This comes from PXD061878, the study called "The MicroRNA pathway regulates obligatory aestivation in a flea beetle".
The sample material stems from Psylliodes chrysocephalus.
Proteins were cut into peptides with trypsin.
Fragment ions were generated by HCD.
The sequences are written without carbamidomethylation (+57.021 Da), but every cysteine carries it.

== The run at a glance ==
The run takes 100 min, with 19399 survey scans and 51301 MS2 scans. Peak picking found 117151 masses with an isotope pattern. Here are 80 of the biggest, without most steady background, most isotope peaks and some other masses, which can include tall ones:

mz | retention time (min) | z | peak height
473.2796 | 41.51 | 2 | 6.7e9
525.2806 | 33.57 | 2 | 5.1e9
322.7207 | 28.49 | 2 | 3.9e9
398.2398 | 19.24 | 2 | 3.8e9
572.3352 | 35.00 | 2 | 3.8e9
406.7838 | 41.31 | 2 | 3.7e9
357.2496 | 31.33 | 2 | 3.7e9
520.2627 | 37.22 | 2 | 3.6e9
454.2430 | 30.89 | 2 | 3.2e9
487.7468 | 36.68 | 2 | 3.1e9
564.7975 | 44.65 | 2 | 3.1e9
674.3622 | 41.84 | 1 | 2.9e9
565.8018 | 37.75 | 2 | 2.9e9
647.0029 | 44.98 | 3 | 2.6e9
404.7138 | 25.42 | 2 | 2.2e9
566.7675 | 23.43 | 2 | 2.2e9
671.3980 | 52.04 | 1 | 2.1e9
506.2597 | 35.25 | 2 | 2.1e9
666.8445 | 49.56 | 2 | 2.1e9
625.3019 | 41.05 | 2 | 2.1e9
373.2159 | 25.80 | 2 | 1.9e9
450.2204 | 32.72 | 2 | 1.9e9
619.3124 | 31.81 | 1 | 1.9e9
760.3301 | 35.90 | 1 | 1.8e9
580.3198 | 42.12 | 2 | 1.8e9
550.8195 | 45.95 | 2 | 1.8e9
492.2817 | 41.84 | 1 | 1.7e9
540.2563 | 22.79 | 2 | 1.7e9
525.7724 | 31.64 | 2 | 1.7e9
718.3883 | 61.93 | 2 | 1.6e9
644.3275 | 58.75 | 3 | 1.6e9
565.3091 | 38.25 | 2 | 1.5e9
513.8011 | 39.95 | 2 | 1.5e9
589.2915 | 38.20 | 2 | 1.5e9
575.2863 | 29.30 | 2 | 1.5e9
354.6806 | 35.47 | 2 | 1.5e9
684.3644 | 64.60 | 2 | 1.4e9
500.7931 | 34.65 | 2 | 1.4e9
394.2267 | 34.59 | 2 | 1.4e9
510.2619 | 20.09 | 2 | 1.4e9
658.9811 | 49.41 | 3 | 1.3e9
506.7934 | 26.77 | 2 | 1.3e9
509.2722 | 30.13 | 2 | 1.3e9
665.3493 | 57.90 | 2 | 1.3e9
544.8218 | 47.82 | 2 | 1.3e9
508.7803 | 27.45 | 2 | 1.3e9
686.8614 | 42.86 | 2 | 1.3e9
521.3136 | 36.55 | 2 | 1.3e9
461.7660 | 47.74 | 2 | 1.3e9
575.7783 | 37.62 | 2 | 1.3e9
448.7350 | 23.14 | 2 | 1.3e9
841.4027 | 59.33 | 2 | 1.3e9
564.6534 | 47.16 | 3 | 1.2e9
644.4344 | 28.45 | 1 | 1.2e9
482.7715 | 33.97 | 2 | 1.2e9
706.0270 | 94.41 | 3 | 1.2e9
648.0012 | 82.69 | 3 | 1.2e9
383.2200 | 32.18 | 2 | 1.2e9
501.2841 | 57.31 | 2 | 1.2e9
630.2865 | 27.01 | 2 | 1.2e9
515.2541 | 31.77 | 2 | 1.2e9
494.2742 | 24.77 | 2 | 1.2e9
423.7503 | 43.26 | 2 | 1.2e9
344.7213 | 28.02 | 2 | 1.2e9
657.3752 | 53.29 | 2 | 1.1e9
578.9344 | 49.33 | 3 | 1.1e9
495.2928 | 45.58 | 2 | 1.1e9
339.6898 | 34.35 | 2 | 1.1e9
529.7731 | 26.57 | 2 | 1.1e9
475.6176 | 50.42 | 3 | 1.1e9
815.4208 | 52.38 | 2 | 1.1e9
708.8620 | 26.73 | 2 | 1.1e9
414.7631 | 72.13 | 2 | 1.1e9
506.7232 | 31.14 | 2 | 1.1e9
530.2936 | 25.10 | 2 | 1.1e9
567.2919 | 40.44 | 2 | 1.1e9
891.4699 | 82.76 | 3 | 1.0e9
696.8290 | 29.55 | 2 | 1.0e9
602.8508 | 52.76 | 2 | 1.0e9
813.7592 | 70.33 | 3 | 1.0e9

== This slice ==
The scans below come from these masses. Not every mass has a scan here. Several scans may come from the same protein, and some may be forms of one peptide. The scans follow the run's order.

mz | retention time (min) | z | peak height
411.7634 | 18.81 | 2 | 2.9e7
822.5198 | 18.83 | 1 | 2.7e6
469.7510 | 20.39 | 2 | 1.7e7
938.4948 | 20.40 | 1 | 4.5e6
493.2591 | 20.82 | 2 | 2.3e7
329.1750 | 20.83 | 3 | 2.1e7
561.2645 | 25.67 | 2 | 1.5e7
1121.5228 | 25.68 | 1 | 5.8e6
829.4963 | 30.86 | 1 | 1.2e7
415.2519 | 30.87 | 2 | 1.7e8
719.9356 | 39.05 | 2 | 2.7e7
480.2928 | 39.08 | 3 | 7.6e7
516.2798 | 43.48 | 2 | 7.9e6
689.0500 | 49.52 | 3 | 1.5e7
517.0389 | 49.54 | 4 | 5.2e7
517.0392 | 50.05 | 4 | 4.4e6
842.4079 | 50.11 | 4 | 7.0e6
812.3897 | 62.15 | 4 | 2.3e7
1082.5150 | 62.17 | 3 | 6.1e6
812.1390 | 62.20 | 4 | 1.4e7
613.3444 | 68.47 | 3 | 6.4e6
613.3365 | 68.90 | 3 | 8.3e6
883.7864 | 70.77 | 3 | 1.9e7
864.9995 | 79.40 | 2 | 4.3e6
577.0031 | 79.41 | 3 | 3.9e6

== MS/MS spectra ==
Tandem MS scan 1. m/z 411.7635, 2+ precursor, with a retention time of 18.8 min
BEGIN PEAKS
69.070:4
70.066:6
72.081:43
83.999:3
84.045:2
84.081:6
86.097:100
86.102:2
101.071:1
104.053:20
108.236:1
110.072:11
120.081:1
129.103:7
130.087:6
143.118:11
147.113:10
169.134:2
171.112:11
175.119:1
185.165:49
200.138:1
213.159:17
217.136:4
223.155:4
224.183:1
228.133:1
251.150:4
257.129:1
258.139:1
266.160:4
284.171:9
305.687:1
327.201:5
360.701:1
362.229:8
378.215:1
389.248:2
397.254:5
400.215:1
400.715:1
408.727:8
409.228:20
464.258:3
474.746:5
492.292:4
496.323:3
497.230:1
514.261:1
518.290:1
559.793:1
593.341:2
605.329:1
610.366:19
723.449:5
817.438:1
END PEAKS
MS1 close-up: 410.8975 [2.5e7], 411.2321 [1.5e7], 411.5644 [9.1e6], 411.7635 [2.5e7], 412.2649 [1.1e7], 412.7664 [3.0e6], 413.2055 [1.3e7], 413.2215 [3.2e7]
Putative IDs:
  VLNVLHK (confidence 99%)
Source protein: NADH-ubiquinone oxidoreductase 75 kDa subunit, mitochondrial (PSYICH_LOCUS8781, A0A9P0D0V9)
Peak identities: 72.081 is Imm-V; 84.081 is Imm-K-NH3; 86.097 is Imm-L/I; 110.072 is Imm-H; 129.103 is y1-H2O; 130.087 is y1-NH3; 147.113 is y1; 185.165 is a2; 200.138 is int. LN-CO; 213.159 is b2; 223.155 is int. LH-CO; 228.133 is int. LN; 251.150 is int. LH; 266.160 is y2-H2O; 284.171 is y2; 305.687 is y5^2; 327.201 is b3; 362.229 is y6^2; 397.254 is y3; 464.258 is int. NVLH; 496.323 is y4; 593.341 is y5-NH3; 610.366 is y5; 723.449 is y6

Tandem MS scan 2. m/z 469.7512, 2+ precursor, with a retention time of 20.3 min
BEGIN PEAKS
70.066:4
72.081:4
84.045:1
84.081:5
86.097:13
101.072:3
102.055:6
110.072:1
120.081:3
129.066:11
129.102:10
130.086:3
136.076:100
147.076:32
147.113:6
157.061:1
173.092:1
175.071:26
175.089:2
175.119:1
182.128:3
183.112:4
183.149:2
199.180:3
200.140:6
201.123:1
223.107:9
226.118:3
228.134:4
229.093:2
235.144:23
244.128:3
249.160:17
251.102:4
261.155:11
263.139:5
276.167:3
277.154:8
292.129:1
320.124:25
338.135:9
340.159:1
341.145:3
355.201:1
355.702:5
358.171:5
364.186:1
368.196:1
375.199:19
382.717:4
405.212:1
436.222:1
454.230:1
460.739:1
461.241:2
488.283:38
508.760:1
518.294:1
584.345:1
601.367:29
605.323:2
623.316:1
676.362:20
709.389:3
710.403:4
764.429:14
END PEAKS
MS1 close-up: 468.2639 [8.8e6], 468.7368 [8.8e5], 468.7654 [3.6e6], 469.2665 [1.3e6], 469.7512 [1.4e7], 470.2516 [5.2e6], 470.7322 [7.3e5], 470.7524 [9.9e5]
Putative IDs:
  SSYLLNNK (confidence 99%)
Source protein: NADH-ubiquinone oxidoreductase 75 kDa subunit, mitochondrial (PSYICH_LOCUS8781, A0A9P0D0V9)
Peak identities: 84.081 is Imm-K-NH3; 86.097 is Imm-L/I; 129.102 is y1-H2O; 130.086 is y1-NH3; 136.076 is Imm-Y; 147.076 is a2; 147.113 is y1; 157.061 is b2-H2O; 175.071 is b2; 200.140 is int. LN-CO; 223.107 is int. SY-CO; 228.134 is int. LN; 229.093 is int. NN; 244.128 is y2-NH3; 249.160 is int. YL-CO; 251.102 is int. SY; 261.155 is y2; 277.154 is int. YL; 320.124 is b3-H2O; 338.135 is b3; 358.171 is y3-NH3; 364.186 is int. SYL; 375.199 is y3; 382.717 is y6^2; 461.241 is precursor-NH3^2; 488.283 is y4; 584.345 is y5-NH3; 601.367 is y5; 764.429 is y6

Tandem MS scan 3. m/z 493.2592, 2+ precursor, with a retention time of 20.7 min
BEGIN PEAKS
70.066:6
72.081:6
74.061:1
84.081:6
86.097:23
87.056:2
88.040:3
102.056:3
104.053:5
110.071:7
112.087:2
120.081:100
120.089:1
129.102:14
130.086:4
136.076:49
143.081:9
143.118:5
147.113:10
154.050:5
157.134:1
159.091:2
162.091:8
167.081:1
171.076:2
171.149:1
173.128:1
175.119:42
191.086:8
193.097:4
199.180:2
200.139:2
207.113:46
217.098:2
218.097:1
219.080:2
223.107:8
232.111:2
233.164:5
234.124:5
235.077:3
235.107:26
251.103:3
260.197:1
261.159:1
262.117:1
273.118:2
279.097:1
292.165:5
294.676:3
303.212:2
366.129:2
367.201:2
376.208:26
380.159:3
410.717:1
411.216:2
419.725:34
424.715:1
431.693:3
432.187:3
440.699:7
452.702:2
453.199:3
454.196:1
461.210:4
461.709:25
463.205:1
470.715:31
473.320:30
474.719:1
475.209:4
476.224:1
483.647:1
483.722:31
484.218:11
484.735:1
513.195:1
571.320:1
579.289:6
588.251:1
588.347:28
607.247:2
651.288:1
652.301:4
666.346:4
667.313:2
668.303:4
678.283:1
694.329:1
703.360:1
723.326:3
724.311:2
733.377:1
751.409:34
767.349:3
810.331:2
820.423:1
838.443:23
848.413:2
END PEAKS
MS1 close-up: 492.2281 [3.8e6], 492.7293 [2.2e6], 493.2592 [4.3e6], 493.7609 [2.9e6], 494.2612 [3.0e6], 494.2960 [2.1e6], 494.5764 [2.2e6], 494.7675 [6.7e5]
Putative IDs:
  FSYDGLKR (confidence 99%)
Source protein: NADH-ubiquinone oxidoreductase 75 kDa subunit, mitochondrial (PSYICH_LOCUS8781, A0A9P0D0V9)
Peak identities: 84.081 is Imm-K-NH3; 86.097 is Imm-L/I; 88.040 is Imm-D; 112.087 is Imm-R-NH3; 120.081 is Imm-F; 136.076 is Imm-Y; 175.119 is y1; 207.113 is a2; 217.098 is b2-H2O; 223.107 is int. SY-CO; 235.107 is b2; 251.103 is int. SY; 279.097 is int. YD; 294.676 is y5^2; 303.212 is y2; 366.129 is int. SYD; 367.201 is y6-H2O^2; 376.208 is y6^2; 380.159 is b3-H2O; 410.717 is y7-H2O^2; 411.216 is y7-NH3^2; 419.725 is y7^2; 473.320 is y4; 513.195 is b4; 571.320 is y5-NH3; 588.347 is y5; 751.409 is y6; 820.423 is y7-H2O; 838.443 is y7

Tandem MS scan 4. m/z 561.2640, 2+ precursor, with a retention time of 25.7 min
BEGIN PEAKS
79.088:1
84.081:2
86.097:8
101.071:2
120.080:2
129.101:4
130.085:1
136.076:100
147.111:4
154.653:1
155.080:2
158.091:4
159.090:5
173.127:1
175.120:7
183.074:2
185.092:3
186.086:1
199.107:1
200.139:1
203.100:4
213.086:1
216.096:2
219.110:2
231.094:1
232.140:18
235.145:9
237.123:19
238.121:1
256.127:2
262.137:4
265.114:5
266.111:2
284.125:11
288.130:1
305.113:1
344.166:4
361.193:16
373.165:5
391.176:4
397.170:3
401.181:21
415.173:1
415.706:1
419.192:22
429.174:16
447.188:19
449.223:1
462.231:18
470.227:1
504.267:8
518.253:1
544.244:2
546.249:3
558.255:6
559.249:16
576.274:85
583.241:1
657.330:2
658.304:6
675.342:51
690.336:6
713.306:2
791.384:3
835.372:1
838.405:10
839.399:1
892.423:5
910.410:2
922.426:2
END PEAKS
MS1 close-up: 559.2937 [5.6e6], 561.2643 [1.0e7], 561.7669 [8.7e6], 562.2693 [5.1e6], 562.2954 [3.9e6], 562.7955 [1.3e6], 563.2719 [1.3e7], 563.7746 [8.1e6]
Putative IDs:
  [Gln->pyro-Glu]-QATYVNTEGR (confidence 99%)
Source protein: NADH-ubiquinone oxidoreductase 75 kDa subunit, mitochondrial (PSYICH_LOCUS8781, A0A9P0D0V9)
Peak identities: 101.071 is Imm-Q; 136.076 is Imm-Y; 155.080 is a2; 158.091 is y1-NH3; 175.120 is y1; 183.074 is b2; 216.096 is int. NT; 232.140 is y2; 256.127 is a3; 266.111 is b3-H2O; 284.125 is b3; 419.192 is a4; 429.174 is b4-H2O; 447.188 is b4; 462.231 is y4; 470.227 is y8^2; 559.249 is y5-NH3; 576.274 is y5; 657.330 is y6-H2O; 675.342 is y6; 838.405 is y7; 922.426 is y8-NH3

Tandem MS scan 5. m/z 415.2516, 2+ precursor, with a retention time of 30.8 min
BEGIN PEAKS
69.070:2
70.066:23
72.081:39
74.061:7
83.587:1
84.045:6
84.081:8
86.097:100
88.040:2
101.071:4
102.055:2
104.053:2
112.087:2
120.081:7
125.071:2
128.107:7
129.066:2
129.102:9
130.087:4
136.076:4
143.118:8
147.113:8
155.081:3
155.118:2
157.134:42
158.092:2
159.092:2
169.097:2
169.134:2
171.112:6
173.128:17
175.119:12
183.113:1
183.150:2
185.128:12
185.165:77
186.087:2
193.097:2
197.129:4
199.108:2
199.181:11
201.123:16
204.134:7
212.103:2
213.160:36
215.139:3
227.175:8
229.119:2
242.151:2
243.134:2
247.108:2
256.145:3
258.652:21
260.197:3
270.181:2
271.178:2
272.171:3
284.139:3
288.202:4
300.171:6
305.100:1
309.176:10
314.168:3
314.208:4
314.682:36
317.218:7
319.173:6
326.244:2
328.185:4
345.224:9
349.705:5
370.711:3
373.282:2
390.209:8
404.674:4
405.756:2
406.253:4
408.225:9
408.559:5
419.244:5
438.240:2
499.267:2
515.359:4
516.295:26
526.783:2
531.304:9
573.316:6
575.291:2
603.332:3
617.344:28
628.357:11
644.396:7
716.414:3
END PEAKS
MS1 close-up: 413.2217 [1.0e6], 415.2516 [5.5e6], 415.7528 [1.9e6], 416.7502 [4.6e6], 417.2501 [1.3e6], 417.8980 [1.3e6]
Putative IDs:
  LVTPMLR (confidence 99%)
Source protein: NADH-ubiquinone oxidoreductase 75 kDa subunit, mitochondrial (PSYICH_LOCUS8781, A0A9P0D0V9)
Peak identities: 70.066 is Imm-P; 72.081 is Imm-V; 74.061 is Imm-T; 86.097 is Imm-L/I; 104.053 is Imm-M; 112.087 is Imm-R-NH3; 158.092 is y1-NH3; 171.112 is int. TP-CO; 173.128 is int. VT-CO; 175.119 is y1; 183.113 is int. VT-H2O; 185.165 is a2; 199.108 is int. TP; 201.123 is int. VT; 213.160 is b2; 258.652 is y4^2; 271.178 is y2-NH3; 288.202 is y2; 300.171 is y5-H2O^2; 309.176 is y5^2; 314.208 is b3; 349.705 is y6-H2O^2; 419.244 is y3; 499.267 is y4-NH3; 516.295 is y4; 617.344 is y5; 716.414 is y6

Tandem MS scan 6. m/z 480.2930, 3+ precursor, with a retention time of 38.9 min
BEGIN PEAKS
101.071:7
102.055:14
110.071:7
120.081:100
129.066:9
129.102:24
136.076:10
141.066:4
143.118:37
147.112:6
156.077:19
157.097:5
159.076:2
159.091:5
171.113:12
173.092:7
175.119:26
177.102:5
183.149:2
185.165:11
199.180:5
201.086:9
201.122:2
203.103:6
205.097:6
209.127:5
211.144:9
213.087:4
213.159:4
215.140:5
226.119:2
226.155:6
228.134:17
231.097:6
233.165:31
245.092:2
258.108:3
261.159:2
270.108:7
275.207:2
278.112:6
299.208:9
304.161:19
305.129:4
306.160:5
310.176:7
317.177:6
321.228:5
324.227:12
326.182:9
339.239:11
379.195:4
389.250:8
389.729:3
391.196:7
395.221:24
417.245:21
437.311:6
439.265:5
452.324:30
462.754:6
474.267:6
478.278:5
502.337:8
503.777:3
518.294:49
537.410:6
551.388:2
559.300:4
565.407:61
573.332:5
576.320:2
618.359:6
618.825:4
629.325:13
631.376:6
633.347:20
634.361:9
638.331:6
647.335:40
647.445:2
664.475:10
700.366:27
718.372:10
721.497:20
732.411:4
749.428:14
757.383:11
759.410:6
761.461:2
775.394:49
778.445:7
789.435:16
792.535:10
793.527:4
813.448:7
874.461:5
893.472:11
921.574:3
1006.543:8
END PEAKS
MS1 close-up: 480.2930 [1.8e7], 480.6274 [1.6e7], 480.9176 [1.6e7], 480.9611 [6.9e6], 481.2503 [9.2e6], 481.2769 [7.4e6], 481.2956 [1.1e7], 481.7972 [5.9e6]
Putative IDs:
  KPLIIVGAETLER (confidence 99%)
Source protein: NADH-ubiquinone oxidoreductase 75 kDa subunit, mitochondrial (PSYICH_LOCUS8781, A0A9P0D0V9)
Peak identities: 102.055 is Imm-E; 175.119 is y1; 209.127 is y3^2; 226.155 is b2; 228.134 is int. VGA; 258.108 is int. GAE; 304.161 is y2; 321.228 is b3-H2O; 324.227 is b6-NH3^2; 339.239 is b3; 379.195 is y7-H2O^2; 417.245 is y3; 437.311 is int. PLII; 452.324 is b4; 518.294 is y4; 537.410 is a5; 565.407 is b5; 629.325 is y5-H2O; 647.335 is y5; 647.445 is b6-NH3; 664.475 is b6; 700.366 is y6-H2O; 718.372 is y6; 721.497 is b7; 757.383 is y7-H2O; 775.394 is y7; 792.535 is b8; 874.461 is y8; 921.574 is b9
Likely interfering peptide: FGTELDFEINKK/3 at m/z 480.92, with 147.112 is y1; 205.097 is b2; 275.207 is y2; 389.250 is y3; 502.337 is y4; 631.376 is y5; 778.445 is y6; 893.472 is y7

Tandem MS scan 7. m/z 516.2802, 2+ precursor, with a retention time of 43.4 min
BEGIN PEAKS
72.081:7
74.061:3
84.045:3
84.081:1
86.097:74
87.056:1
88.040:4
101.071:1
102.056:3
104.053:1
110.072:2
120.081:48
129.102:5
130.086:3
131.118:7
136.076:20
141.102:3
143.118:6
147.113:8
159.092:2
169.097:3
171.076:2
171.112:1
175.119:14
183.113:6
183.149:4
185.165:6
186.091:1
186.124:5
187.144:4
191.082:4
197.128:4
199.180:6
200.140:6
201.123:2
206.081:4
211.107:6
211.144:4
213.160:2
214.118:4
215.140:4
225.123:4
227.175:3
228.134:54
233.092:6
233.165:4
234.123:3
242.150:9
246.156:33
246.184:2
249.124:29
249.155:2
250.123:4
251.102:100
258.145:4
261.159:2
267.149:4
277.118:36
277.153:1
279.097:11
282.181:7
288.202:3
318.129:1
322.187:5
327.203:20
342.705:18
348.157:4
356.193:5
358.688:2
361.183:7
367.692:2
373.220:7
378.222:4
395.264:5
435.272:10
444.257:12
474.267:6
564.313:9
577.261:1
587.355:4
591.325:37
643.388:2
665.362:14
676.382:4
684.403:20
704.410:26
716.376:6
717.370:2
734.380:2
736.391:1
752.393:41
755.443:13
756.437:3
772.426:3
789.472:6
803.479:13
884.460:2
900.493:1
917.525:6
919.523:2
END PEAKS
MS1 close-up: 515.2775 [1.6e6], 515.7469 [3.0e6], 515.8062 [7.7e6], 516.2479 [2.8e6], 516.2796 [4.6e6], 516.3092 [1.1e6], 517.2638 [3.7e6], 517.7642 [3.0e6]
Putative IDs:
  FEAPLLN[Deamidated]AR (confidence 99%)
Source protein: NADH-ubiquinone oxidoreductase 75 kDa subunit, mitochondrial (PSYICH_LOCUS8781, A0A9P0D0V9)
Peak identities: 84.045 is Imm-E-H2O; 86.097 is Imm-L/I; 102.056 is Imm-E; 120.081 is Imm-F; 175.119 is y1; 246.156 is y2; 249.124 is a2; 277.118 is b2; 282.181 is int. APL; 342.705 is y6^2; 348.157 is b3; 361.183 is y3; 378.222 is y7^2; 395.264 is int. APLL; 474.267 is y4; 587.355 is y5; 684.403 is y6; 755.443 is y7

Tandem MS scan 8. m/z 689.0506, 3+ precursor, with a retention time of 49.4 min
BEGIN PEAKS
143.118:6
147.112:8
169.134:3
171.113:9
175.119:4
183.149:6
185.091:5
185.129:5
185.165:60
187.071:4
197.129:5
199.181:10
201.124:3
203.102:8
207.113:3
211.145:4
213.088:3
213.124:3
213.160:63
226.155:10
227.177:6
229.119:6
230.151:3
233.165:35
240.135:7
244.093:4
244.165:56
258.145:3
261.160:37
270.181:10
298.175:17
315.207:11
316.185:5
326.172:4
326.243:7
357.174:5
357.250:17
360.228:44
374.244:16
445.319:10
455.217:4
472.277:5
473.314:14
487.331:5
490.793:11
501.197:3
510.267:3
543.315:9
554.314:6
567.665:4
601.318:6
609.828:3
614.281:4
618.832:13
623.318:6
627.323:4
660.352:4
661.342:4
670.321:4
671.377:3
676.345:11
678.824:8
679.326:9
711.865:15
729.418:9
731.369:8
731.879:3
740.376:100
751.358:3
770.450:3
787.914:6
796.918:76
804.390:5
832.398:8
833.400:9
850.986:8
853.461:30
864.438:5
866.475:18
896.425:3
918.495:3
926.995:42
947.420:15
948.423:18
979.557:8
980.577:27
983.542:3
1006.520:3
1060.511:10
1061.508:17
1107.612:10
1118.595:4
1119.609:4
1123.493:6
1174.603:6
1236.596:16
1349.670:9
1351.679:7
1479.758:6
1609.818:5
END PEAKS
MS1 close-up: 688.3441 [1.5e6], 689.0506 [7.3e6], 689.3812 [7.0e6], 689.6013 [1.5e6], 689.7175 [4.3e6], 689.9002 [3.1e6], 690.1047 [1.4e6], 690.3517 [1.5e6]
Putative IDs:
  VLFLLGADEGAIHKEDLPK (confidence 99%)
Source protein: NADH-ubiquinone oxidoreductase 75 kDa subunit, mitochondrial (PSYICH_LOCUS8781, A0A9P0D0V9)
Peak identities: 143.118 is int. LG-CO; 147.112 is y1; 171.113 is int. LG; 183.149 is int. LP-CO; 185.129 is int. AI; 185.165 is a2; 187.071 is int. AD; 199.181 is int. LL-CO; 201.124 is int. DL-CO; 211.145 is int. LP; 213.160 is b2; 226.155 is y2-H2O; 227.177 is int. LL; 229.119 is int. DL; 230.151 is int. KE-CO; 233.165 is int. LF-CO; 240.135 is int. KE-H2O; 244.093 is int. GAD; 244.165 is y2; 258.145 is int. KE; 261.160 is int. LF; 326.172 is int. DLP; 357.174 is int. LGAD; 357.250 is y3; 360.228 is b3; 374.244 is int. LFL; 445.319 is a4; 455.217 is int. EDLP; 472.277 is y4; 473.314 is b4; 487.331 is int. LFLL; 554.314 is y10^2; 601.318 is y5; 609.828 is y11-H2O^2; 618.832 is y11^2; 676.345 is y12^2; 711.865 is y13^2; 729.418 is y6; 731.369 is y14-H2O^2; 740.376 is y14^2; 787.914 is y15-H2O^2; 796.918 is y15^2; 853.461 is y16^2; 866.475 is y7; 926.995 is y17^2; 979.557 is y8; 983.542 is y18^2; 1107.612 is y10; 1351.679 is y12; 1479.758 is y14
Likely interfering peptide: TTIIDGDVEAWR/2 at m/z 688.35, with 175.119 is y1; 203.102 is b2; 316.185 is b3; 832.398 is y7; 947.420 is y8; 1060.511 is y9

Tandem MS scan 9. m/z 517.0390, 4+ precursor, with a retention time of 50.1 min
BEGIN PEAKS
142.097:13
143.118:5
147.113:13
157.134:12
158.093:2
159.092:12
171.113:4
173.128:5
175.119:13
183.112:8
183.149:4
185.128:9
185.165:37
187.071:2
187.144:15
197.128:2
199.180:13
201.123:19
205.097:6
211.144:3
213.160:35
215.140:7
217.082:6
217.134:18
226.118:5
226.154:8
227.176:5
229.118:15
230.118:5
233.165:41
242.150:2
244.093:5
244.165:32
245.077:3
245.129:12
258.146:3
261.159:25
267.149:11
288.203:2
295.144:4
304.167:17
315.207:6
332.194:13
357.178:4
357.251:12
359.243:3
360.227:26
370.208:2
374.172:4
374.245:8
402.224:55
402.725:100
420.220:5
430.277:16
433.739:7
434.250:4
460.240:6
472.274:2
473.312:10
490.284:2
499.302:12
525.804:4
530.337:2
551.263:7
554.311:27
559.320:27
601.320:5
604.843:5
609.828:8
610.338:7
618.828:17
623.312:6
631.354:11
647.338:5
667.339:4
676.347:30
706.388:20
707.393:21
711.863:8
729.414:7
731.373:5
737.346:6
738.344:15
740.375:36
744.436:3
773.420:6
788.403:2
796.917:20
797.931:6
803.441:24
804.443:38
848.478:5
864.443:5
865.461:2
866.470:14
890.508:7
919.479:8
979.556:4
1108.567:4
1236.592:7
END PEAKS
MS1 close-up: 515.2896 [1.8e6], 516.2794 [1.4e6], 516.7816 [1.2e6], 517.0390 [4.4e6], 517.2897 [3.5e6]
Same neutral mass as scan 8, at another charge. Shared peaks include scan 8's y7, y8, y10^2, y11^2, y12^2, y13^2, y14^2 and y15^2.
Putative IDs:
  VLFLLGADEGAIHKEDLPK (confidence 99%)
Source protein: NADH-ubiquinone oxidoreductase 75 kDa subunit, mitochondrial (PSYICH_LOCUS8781, A0A9P0D0V9)
Peak identities: 147.113 is y1; 185.165 is a2; 213.160 is b2; 226.154 is y2-H2O; 242.150 is int. LGA; 244.093 is int. GAD; 244.165 is y2; 357.178 is int. LGAD; 357.251 is y3; 360.227 is b3; 374.245 is int. LFL; 433.739 is y7^2; 472.274 is y4; 473.312 is b4; 490.284 is y8^2; 525.804 is y9^2; 554.311 is y10^2; 601.320 is y5; 609.828 is y11-H2O^2; 618.828 is y11^2; 667.339 is y12-H2O^2; 676.347 is y12^2; 711.863 is y13^2; 729.414 is y6; 731.373 is y14-H2O^2; 740.375 is y14^2; 788.403 is y15-NH3^2; 796.917 is y15^2; 866.470 is y7; 979.556 is y8
Likely interfering peptide: IDPFEAALR/2 at m/z 516.28, with 175.119 is y1; 229.118 is b2; 288.203 is y2; 430.277 is y4; 559.320 is y5; 706.388 is y6; 803.441 is y7

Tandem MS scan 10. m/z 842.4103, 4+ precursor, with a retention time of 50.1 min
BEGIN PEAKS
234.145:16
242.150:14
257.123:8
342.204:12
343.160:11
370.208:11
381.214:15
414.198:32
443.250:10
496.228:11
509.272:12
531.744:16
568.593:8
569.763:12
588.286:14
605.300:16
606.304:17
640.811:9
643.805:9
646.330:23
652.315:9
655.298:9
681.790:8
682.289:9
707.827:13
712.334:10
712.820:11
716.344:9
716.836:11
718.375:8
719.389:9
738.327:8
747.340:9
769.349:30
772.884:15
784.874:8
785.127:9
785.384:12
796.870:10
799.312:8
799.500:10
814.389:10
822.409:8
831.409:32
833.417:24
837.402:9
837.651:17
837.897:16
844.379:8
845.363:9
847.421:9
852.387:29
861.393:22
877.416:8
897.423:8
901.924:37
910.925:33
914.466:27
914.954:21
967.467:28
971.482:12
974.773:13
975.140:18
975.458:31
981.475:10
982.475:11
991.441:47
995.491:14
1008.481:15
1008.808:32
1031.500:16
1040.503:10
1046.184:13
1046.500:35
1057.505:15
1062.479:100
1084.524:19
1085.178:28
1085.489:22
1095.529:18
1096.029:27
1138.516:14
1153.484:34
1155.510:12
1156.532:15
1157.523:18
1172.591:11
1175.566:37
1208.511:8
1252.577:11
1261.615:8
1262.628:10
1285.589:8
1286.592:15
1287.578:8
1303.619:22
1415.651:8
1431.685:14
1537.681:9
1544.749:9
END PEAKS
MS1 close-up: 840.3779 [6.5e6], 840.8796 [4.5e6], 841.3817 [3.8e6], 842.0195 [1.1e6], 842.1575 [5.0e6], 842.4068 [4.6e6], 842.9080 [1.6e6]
Putative IDs:
  IDLTYEHEHLGDNPSVLQQIACGQHQFSK with an M+2 precursor (confidence 99%)
Source protein: NADH-ubiquinone oxidoreductase 75 kDa subunit, mitochondrial (PSYICH_LOCUS8781, A0A9P0D0V9)
Peak identities: 234.145 is y2; 242.150 is int. LQ; 257.123 is int. QQ; 342.204 is b3; 370.208 is int. LQQ; 381.214 is y3; 443.250 is b4; 496.228 is y8^2; 509.272 is y4; 531.744 is y9^2; 569.763 is b9^2; 588.286 is y10^2; 643.805 is y11-NH3^2; 646.330 is y5; 652.315 is y11^2; 707.827 is y12-NH3^2; 712.334 is b12^2; 716.344 is y12^2; 769.349 is b13^2; 772.884 is y13^2; 784.874 is y27^4; 785.127 is y27^4 13C; 785.384 is y27^4 13C2; 814.389 is y7-NH3; 822.409 is y14^2; 831.409 is y7; 837.402 is precursor-H2O^4; 837.651 is precursor-NH3^4; 837.897 is precursor-NH3^4 13C; 852.387 is b15-H2O^2; 861.393 is b15^2; 877.416 is y23^3; 901.924 is b16-H2O^2; 910.925 is b16^2; 914.466 is y16^2; 967.467 is b17^2; 971.482 is y17^2; 991.441 is y8; 1008.481 is y26^3; 1008.808 is y26^3 13C; 1031.500 is b18^2; 1057.505 is y19^2; 1062.479 is y9; 1084.524 is y28^3; 1095.529 is b19^2; 1096.029 is b19^2 13C; 1138.516 is b9; 1175.566 is y10; 1286.592 is y11-NH3; 1303.619 is y11; 1431.685 is y12; 1537.681 is b13; 1544.749 is y13

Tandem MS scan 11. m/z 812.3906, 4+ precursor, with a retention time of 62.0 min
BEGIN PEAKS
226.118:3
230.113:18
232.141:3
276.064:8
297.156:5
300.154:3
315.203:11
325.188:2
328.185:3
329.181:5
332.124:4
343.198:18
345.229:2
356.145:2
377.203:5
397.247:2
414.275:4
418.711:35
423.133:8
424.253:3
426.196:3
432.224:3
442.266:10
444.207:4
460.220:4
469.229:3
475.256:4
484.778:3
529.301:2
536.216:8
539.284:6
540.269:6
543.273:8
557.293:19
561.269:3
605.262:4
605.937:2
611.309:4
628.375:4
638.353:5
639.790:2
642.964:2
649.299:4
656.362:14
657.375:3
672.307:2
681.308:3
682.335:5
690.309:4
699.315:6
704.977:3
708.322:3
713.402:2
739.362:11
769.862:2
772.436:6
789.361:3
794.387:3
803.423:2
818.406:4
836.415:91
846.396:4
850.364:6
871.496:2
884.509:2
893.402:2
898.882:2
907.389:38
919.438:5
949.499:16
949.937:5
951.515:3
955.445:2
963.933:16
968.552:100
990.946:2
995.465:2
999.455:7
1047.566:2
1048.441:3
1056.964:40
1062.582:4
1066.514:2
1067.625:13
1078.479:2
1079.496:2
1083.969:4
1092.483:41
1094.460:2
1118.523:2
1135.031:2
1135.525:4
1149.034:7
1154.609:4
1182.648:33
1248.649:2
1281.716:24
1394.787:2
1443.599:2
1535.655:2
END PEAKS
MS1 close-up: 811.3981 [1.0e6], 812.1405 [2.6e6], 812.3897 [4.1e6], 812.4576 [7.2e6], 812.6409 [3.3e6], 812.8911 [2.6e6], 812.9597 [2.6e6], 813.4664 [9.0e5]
Putative IDs:
  DCFIIYQGHHGDQGANIADAILPGAAYTEK with an M+1 precursor (confidence 99%)
Source protein: NADH-ubiquinone oxidoreductase 75 kDa subunit, mitochondrial (PSYICH_LOCUS8781, A0A9P0D0V9)
Peak identities: 226.118 is int. PGA; 276.064 is b2; 297.156 is int. PGAA; 300.154 is int. IAD; 377.203 is y3; 418.711 is y8^2; 423.133 is b3; 460.220 is int. PGAAY; 475.256 is y9^2; 536.216 is b4; 540.269 is y4; 561.269 is int. PGAAYT; 605.262 is b16^3; 611.309 is y5; 642.964 is b17^3; 649.299 is b5; 682.335 is y6; 704.977 is b19^3; 739.362 is y7; 818.406 is y8-H2O; 836.415 is y8; 850.364 is b15^2; 898.882 is b16-NH3^2; 907.389 is b16^2; 949.499 is y9; 963.933 is b17^2; 990.946 is b18-NH3^2; 999.455 is b18^2; 1048.441 is b19-NH3^2; 1056.964 is b19^2; 1062.582 is y10; 1083.969 is b20-NH3^2; 1092.483 is b20^2; 1149.034 is b21^2; 1248.649 is y12; 1443.599 is b12

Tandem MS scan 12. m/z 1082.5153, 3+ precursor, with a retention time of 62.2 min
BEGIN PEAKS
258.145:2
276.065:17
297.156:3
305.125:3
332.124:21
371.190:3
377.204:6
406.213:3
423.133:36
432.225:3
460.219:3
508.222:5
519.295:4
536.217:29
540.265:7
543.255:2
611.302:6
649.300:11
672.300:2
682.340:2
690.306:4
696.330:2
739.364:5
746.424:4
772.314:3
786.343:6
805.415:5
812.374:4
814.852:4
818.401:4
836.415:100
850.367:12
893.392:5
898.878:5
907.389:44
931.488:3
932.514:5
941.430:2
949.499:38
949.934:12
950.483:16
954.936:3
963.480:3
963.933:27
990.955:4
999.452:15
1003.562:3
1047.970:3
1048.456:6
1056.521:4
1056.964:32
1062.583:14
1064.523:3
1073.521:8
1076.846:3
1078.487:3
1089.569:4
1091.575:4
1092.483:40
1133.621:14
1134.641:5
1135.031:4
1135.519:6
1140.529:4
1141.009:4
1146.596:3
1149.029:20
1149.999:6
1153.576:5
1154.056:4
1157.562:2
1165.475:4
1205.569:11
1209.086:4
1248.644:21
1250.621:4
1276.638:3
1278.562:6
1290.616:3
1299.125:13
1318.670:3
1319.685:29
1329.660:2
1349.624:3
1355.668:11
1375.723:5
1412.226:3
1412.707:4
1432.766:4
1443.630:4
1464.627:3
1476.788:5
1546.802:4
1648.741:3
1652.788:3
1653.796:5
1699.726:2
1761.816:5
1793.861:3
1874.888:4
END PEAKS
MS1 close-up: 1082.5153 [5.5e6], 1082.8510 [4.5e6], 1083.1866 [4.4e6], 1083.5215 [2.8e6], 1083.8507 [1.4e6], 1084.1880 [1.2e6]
Putative IDs:
  DCFIIYQGHHGDQGANIADAILPGAAYTEK (confidence 99%)
Source protein: NADH-ubiquinone oxidoreductase 75 kDa subunit, mitochondrial (PSYICH_LOCUS8781, A0A9P0D0V9)
Peak identities: 258.145 is y2-H2O; 276.065 is b2; 297.156 is int. PGAA; 371.190 is int. IADA; 377.204 is y3; 423.133 is b3; 460.219 is int. PGAAY; 508.222 is a4; 536.217 is b4; 540.265 is y4; 611.302 is y5; 649.300 is b5; 682.340 is y6; 739.364 is y7; 786.343 is b13^2; 812.374 is b6; 814.852 is b14^2; 818.401 is y8-H2O; 836.415 is y8; 850.367 is b15^2; 898.878 is b16-NH3^2; 907.389 is b16^2; 931.488 is y9-H2O; 949.499 is y9; 950.483 is y19-H2O^2; 954.936 is b17-H2O^2; 963.933 is b17^2; 999.452 is b18^2; 1047.970 is b19-H2O^2; 1048.456 is b19-NH3^2; 1056.521 is y21^2; 1056.964 is b19^2; 1062.583 is y10; 1076.846 is precursor-NH3^3; 1092.483 is b20^2; 1133.621 is y11; 1149.029 is b21^2; 1153.576 is y23^2; 1205.569 is b22^2; 1209.086 is y24-NH3^2; 1248.644 is y12; 1290.616 is y25-NH3^2; 1299.125 is y25^2; 1319.685 is y13; 1355.668 is y26^2; 1432.766 is y14; 1546.802 is y15; 1699.726 is b15

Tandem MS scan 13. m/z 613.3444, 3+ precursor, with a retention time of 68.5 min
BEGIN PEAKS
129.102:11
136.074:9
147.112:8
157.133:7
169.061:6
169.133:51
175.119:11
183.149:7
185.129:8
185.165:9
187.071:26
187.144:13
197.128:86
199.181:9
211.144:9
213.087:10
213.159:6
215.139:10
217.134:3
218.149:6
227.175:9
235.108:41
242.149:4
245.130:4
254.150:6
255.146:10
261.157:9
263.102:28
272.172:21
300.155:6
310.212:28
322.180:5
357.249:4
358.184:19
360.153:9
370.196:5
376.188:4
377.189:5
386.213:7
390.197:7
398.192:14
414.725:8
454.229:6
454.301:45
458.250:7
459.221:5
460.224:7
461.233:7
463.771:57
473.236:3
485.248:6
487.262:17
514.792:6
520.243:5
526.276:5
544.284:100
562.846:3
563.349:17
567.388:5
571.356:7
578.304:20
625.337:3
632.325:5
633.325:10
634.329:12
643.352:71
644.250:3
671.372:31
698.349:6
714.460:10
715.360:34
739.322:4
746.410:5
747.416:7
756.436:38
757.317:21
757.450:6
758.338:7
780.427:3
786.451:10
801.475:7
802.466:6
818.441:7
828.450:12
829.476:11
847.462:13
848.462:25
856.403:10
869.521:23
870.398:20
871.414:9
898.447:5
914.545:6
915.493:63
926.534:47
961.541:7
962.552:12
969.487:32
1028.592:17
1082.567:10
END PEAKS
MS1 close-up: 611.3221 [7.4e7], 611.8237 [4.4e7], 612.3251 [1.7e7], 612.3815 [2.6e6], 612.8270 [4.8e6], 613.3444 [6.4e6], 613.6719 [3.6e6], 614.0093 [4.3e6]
Putative IDs:
  IAGAEEADLVLLVGTNPR (confidence 90%)
Source protein: NADH-ubiquinone oxidoreductase 75 kDa subunit, mitochondrial (PSYICH_LOCUS8781, A0A9P0D0V9)
Peak identities: 157.133 is a2; 175.119 is y1; 185.129 is b2; 242.149 is b3; 255.146 is y2-NH3; 272.172 is y2; 300.155 is int. ADL; 322.180 is y6^2; 386.213 is y3; 487.262 is y4; 526.276 is y5-H2O; 544.284 is y5; 625.337 is y6-H2O; 643.352 is y6; 739.322 is b8-H2O; 756.436 is y7; 818.441 is y16-H2O^2; 869.521 is y8; 969.487 is b10; 1082.567 is b11

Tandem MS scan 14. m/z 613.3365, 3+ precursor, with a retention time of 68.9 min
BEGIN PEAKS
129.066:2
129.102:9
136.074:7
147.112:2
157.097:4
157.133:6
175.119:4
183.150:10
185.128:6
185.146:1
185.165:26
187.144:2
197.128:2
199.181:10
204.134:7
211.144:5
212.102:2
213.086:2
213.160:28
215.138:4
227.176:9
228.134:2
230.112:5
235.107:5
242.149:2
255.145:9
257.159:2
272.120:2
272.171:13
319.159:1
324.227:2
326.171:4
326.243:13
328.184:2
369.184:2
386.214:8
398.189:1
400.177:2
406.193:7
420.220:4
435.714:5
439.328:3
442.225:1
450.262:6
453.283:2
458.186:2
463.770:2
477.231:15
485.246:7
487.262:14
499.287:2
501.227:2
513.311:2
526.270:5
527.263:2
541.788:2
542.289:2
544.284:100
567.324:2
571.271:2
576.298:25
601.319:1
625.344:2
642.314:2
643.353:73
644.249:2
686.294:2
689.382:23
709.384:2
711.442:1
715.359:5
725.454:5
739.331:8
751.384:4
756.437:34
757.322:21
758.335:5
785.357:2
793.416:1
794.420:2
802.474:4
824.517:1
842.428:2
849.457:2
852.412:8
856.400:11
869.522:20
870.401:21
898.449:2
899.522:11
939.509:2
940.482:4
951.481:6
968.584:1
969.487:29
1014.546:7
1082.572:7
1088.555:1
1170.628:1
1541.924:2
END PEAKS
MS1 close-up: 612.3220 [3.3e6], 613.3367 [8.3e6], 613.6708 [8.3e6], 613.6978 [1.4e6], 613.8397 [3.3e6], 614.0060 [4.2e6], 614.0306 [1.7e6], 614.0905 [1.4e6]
Same precursor as scan 13 and at about the same time. Shared peaks include that scan's y1, y2, y3, y4, y5, y6, y7 and y8.
Putative IDs:
  IAGAEEADLVLLVGTNPR (confidence 99%)
Source protein: NADH-ubiquinone oxidoreductase 75 kDa subunit, mitochondrial (PSYICH_LOCUS8781, A0A9P0D0V9)
Peak identities: 129.066 is int. AG; 129.102 is int. VG-CO; 157.097 is int. VG; 157.133 is a2; 175.119 is y1; 185.128 is b2; 185.165 is int. LV-CO; 199.181 is int. LL-CO; 212.102 is int. NP; 213.160 is int. LV; 227.176 is int. LL; 242.149 is b3; 255.145 is y2-NH3; 272.171 is y2; 326.243 is int. LVL; 328.184 is int. DLV; 369.184 is y3-NH3; 386.214 is y3; 439.328 is int. LVLL; 442.225 is b5; 487.262 is y4; 526.270 is y5-H2O; 527.263 is y5-NH3; 544.284 is y5; 571.271 is b6; 625.344 is y6-H2O; 642.314 is b7; 643.353 is y6; 739.331 is b8-H2O; 756.437 is y7; 852.412 is b9-H2O; 869.522 is y8; 951.481 is b10-H2O; 968.584 is y9; 969.487 is b10; 1082.572 is b11

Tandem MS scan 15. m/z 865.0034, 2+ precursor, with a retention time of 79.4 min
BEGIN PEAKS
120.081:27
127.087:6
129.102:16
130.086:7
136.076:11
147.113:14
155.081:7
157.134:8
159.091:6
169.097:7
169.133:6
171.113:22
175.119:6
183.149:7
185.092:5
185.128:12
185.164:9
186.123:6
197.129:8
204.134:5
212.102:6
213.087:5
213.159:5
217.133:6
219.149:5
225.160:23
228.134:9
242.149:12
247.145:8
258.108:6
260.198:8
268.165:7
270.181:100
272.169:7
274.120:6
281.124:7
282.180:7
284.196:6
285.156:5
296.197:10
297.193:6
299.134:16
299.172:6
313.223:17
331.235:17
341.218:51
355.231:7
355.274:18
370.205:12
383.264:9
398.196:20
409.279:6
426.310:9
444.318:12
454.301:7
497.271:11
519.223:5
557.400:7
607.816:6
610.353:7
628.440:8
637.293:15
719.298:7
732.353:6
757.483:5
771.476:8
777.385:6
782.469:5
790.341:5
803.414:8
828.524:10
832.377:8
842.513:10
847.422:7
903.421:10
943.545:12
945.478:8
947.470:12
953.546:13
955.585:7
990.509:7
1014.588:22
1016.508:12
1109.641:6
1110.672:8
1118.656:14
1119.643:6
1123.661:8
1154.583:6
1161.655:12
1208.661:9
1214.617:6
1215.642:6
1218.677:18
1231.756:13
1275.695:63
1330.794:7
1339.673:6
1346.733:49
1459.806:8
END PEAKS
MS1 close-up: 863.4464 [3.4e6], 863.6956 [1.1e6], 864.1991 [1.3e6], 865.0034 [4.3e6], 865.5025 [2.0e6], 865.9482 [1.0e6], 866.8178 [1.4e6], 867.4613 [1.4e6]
Putative IDs:
  IGVIAGGFADAEALIALK (confidence 90%)
Source protein: NADH-ubiquinone oxidoreductase 75 kDa subunit, mitochondrial (PSYICH_LOCUS8781, A0A9P0D0V9)
Peak identities: 120.081 is Imm-F; 129.102 is y1-H2O; 130.086 is y1-NH3; 147.113 is y1; 171.113 is b2; 242.149 is int. IAG; 258.108 is int. ADA; 260.198 is y2; 270.181 is b3; 284.196 is int. VIA; 299.172 is int. IAGG; 313.223 is y3-H2O; 331.235 is y3; 341.218 is int. GVIA; 383.264 is b4; 426.310 is y4-H2O; 444.318 is y4; 454.301 is b5; 557.400 is y5; 628.440 is y6; 757.483 is y7; 828.524 is y8; 943.545 is y9; 1014.588 is y10; 1154.583 is b13-H2O; 1161.655 is y11; 1218.677 is y12; 1275.695 is y13; 1346.733 is y14; 1459.806 is y15

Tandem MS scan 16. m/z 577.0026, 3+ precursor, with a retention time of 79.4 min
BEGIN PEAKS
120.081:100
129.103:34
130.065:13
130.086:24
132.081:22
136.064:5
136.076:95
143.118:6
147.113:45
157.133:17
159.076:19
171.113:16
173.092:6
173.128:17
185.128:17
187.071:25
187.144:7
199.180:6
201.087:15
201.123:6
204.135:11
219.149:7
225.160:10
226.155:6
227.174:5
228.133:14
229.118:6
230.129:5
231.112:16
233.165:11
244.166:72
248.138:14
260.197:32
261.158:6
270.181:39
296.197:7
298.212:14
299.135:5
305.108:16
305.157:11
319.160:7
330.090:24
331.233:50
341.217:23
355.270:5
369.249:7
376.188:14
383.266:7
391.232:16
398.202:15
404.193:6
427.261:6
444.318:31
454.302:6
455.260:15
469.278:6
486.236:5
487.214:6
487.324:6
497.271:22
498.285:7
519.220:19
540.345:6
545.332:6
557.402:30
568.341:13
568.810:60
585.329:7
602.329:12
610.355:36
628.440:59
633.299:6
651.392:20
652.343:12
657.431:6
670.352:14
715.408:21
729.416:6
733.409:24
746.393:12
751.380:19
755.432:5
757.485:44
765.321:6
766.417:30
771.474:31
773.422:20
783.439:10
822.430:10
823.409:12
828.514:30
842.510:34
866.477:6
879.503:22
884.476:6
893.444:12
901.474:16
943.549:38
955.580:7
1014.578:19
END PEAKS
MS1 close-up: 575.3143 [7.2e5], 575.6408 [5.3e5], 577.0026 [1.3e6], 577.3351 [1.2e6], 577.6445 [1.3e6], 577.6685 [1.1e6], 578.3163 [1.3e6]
The same neutral mass as scan 15, at another charge and at about the same time. The peaks in common include scan 15's y3, y4, y5, y6, y7, y8, y9 and y10.
Putative IDs:
  IGVIAGGFADAEALIALK (confidence 99%)
Source protein: NADH-ubiquinone oxidoreductase 75 kDa subunit, mitochondrial (PSYICH_LOCUS8781, A0A9P0D0V9)
Peak identities: 120.081 is Imm-F; 129.103 is y1-H2O; 130.086 is y1-NH3; 143.118 is a2; 147.113 is y1; 171.113 is b2; 260.197 is y2; 270.181 is b3; 298.212 is int. ALI; 331.233 is y3; 341.217 is int. GVIA; 355.270 is a4; 369.249 is int. ALIA; 383.266 is b4; 444.318 is y4; 454.302 is b5; 557.402 is y5; 568.341 is b7; 628.440 is y6; 715.408 is b8; 757.485 is y7; 828.514 is y8; 901.474 is b10; 943.549 is y9; 1014.578 is y10

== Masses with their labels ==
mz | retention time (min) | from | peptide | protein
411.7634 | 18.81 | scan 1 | VLNVLHK | NADH-ubiquinone oxidoreductase 75 kDa subunit, mitochondrial (A0A9P0D0V9)
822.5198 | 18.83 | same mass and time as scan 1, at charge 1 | VLNVLHK | NADH-ubiquinone oxidoreductase 75 kDa subunit, mitochondrial (A0A9P0D0V9)
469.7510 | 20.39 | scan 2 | SSYLLNNK | NADH-ubiquinone oxidoreductase 75 kDa subunit, mitochondrial (A0A9P0D0V9)
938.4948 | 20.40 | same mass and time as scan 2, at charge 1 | SSYLLNNK | NADH-ubiquinone oxidoreductase 75 kDa subunit, mitochondrial (A0A9P0D0V9)
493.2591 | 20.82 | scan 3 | FSYDGLKR | NADH-ubiquinone oxidoreductase 75 kDa subunit, mitochondrial (A0A9P0D0V9)
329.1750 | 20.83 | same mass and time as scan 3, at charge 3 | FSYDGLKR | NADH-ubiquinone oxidoreductase 75 kDa subunit, mitochondrial (A0A9P0D0V9)
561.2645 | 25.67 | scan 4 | [Gln->pyro-Glu]-QATYVNTEGR | NADH-ubiquinone oxidoreductase 75 kDa subunit, mitochondrial (A0A9P0D0V9)
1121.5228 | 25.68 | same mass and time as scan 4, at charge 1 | [Gln->pyro-Glu]-QATYVNTEGR | NADH-ubiquinone oxidoreductase 75 kDa subunit, mitochondrial (A0A9P0D0V9)
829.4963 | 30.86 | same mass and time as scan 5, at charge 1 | LVTPMLR | NADH-ubiquinone oxidoreductase 75 kDa subunit, mitochondrial (A0A9P0D0V9)
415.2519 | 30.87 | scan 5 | LVTPMLR | NADH-ubiquinone oxidoreductase 75 kDa subunit, mitochondrial (A0A9P0D0V9)
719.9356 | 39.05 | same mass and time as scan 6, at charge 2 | KPLIIVGAETLER | NADH-ubiquinone oxidoreductase 75 kDa subunit, mitochondrial (A0A9P0D0V9)
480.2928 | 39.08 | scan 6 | KPLIIVGAETLER | NADH-ubiquinone oxidoreductase 75 kDa subunit, mitochondrial (A0A9P0D0V9)
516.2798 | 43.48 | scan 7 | FEAPLLN[Deamidated]AR | NADH-ubiquinone oxidoreductase 75 kDa subunit, mitochondrial (A0A9P0D0V9)
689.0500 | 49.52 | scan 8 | VLFLLGADEGAIHKEDLPK | NADH-ubiquinone oxidoreductase 75 kDa subunit, mitochondrial (A0A9P0D0V9)
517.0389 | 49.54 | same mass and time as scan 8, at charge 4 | VLFLLGADEGAIHKEDLPK | NADH-ubiquinone oxidoreductase 75 kDa subunit, mitochondrial (A0A9P0D0V9)
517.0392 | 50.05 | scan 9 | VLFLLGADEGAIHKEDLPK | NADH-ubiquinone oxidoreductase 75 kDa subunit, mitochondrial (A0A9P0D0V9)
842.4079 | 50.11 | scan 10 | IDLTYEHEHLGDNPSVLQQIACGQHQFSK with an M+2 precursor | NADH-ubiquinone oxidoreductase 75 kDa subunit, mitochondrial (A0A9P0D0V9)
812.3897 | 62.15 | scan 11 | DCFIIYQGHHGDQGANIADAILPGAAYTEK with an M+1 precursor | NADH-ubiquinone oxidoreductase 75 kDa subunit, mitochondrial (A0A9P0D0V9)
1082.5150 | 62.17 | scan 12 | DCFIIYQGHHGDQGANIADAILPGAAYTEK | NADH-ubiquinone oxidoreductase 75 kDa subunit, mitochondrial (A0A9P0D0V9)
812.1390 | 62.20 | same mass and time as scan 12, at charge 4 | DCFIIYQGHHGDQGANIADAILPGAAYTEK | NADH-ubiquinone oxidoreductase 75 kDa subunit, mitochondrial (A0A9P0D0V9)
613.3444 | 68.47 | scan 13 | IAGAEEADLVLLVGTNPR | NADH-ubiquinone oxidoreductase 75 kDa subunit, mitochondrial (A0A9P0D0V9)
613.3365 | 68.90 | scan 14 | IAGAEEADLVLLVGTNPR | NADH-ubiquinone oxidoreductase 75 kDa subunit, mitochondrial (A0A9P0D0V9)
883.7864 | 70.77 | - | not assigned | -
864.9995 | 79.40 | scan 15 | IGVIAGGFADAEALIALK | NADH-ubiquinone oxidoreductase 75 kDa subunit, mitochondrial (A0A9P0D0V9)
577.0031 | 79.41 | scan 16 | IGVIAGGFADAEALIALK | NADH-ubiquinone oxidoreductase 75 kDa subunit, mitochondrial (A0A9P0D0V9)

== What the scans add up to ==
- Scans 1, 2, 3, 4, 5, 6, 7, 8, 9, 10, 11, 12, 13, 14, 15 and 16: 12 peptides of NADH-ubiquinone oxidoreductase 75 kDa subunit, mitochondrial (PSYICH_LOCUS8781, A0A9P0D0V9). These scans cover residues 301-308, 311-317, 346-363, 391-425, 444-472, 479-491, 517-523 and 549-607 of its 729 residues.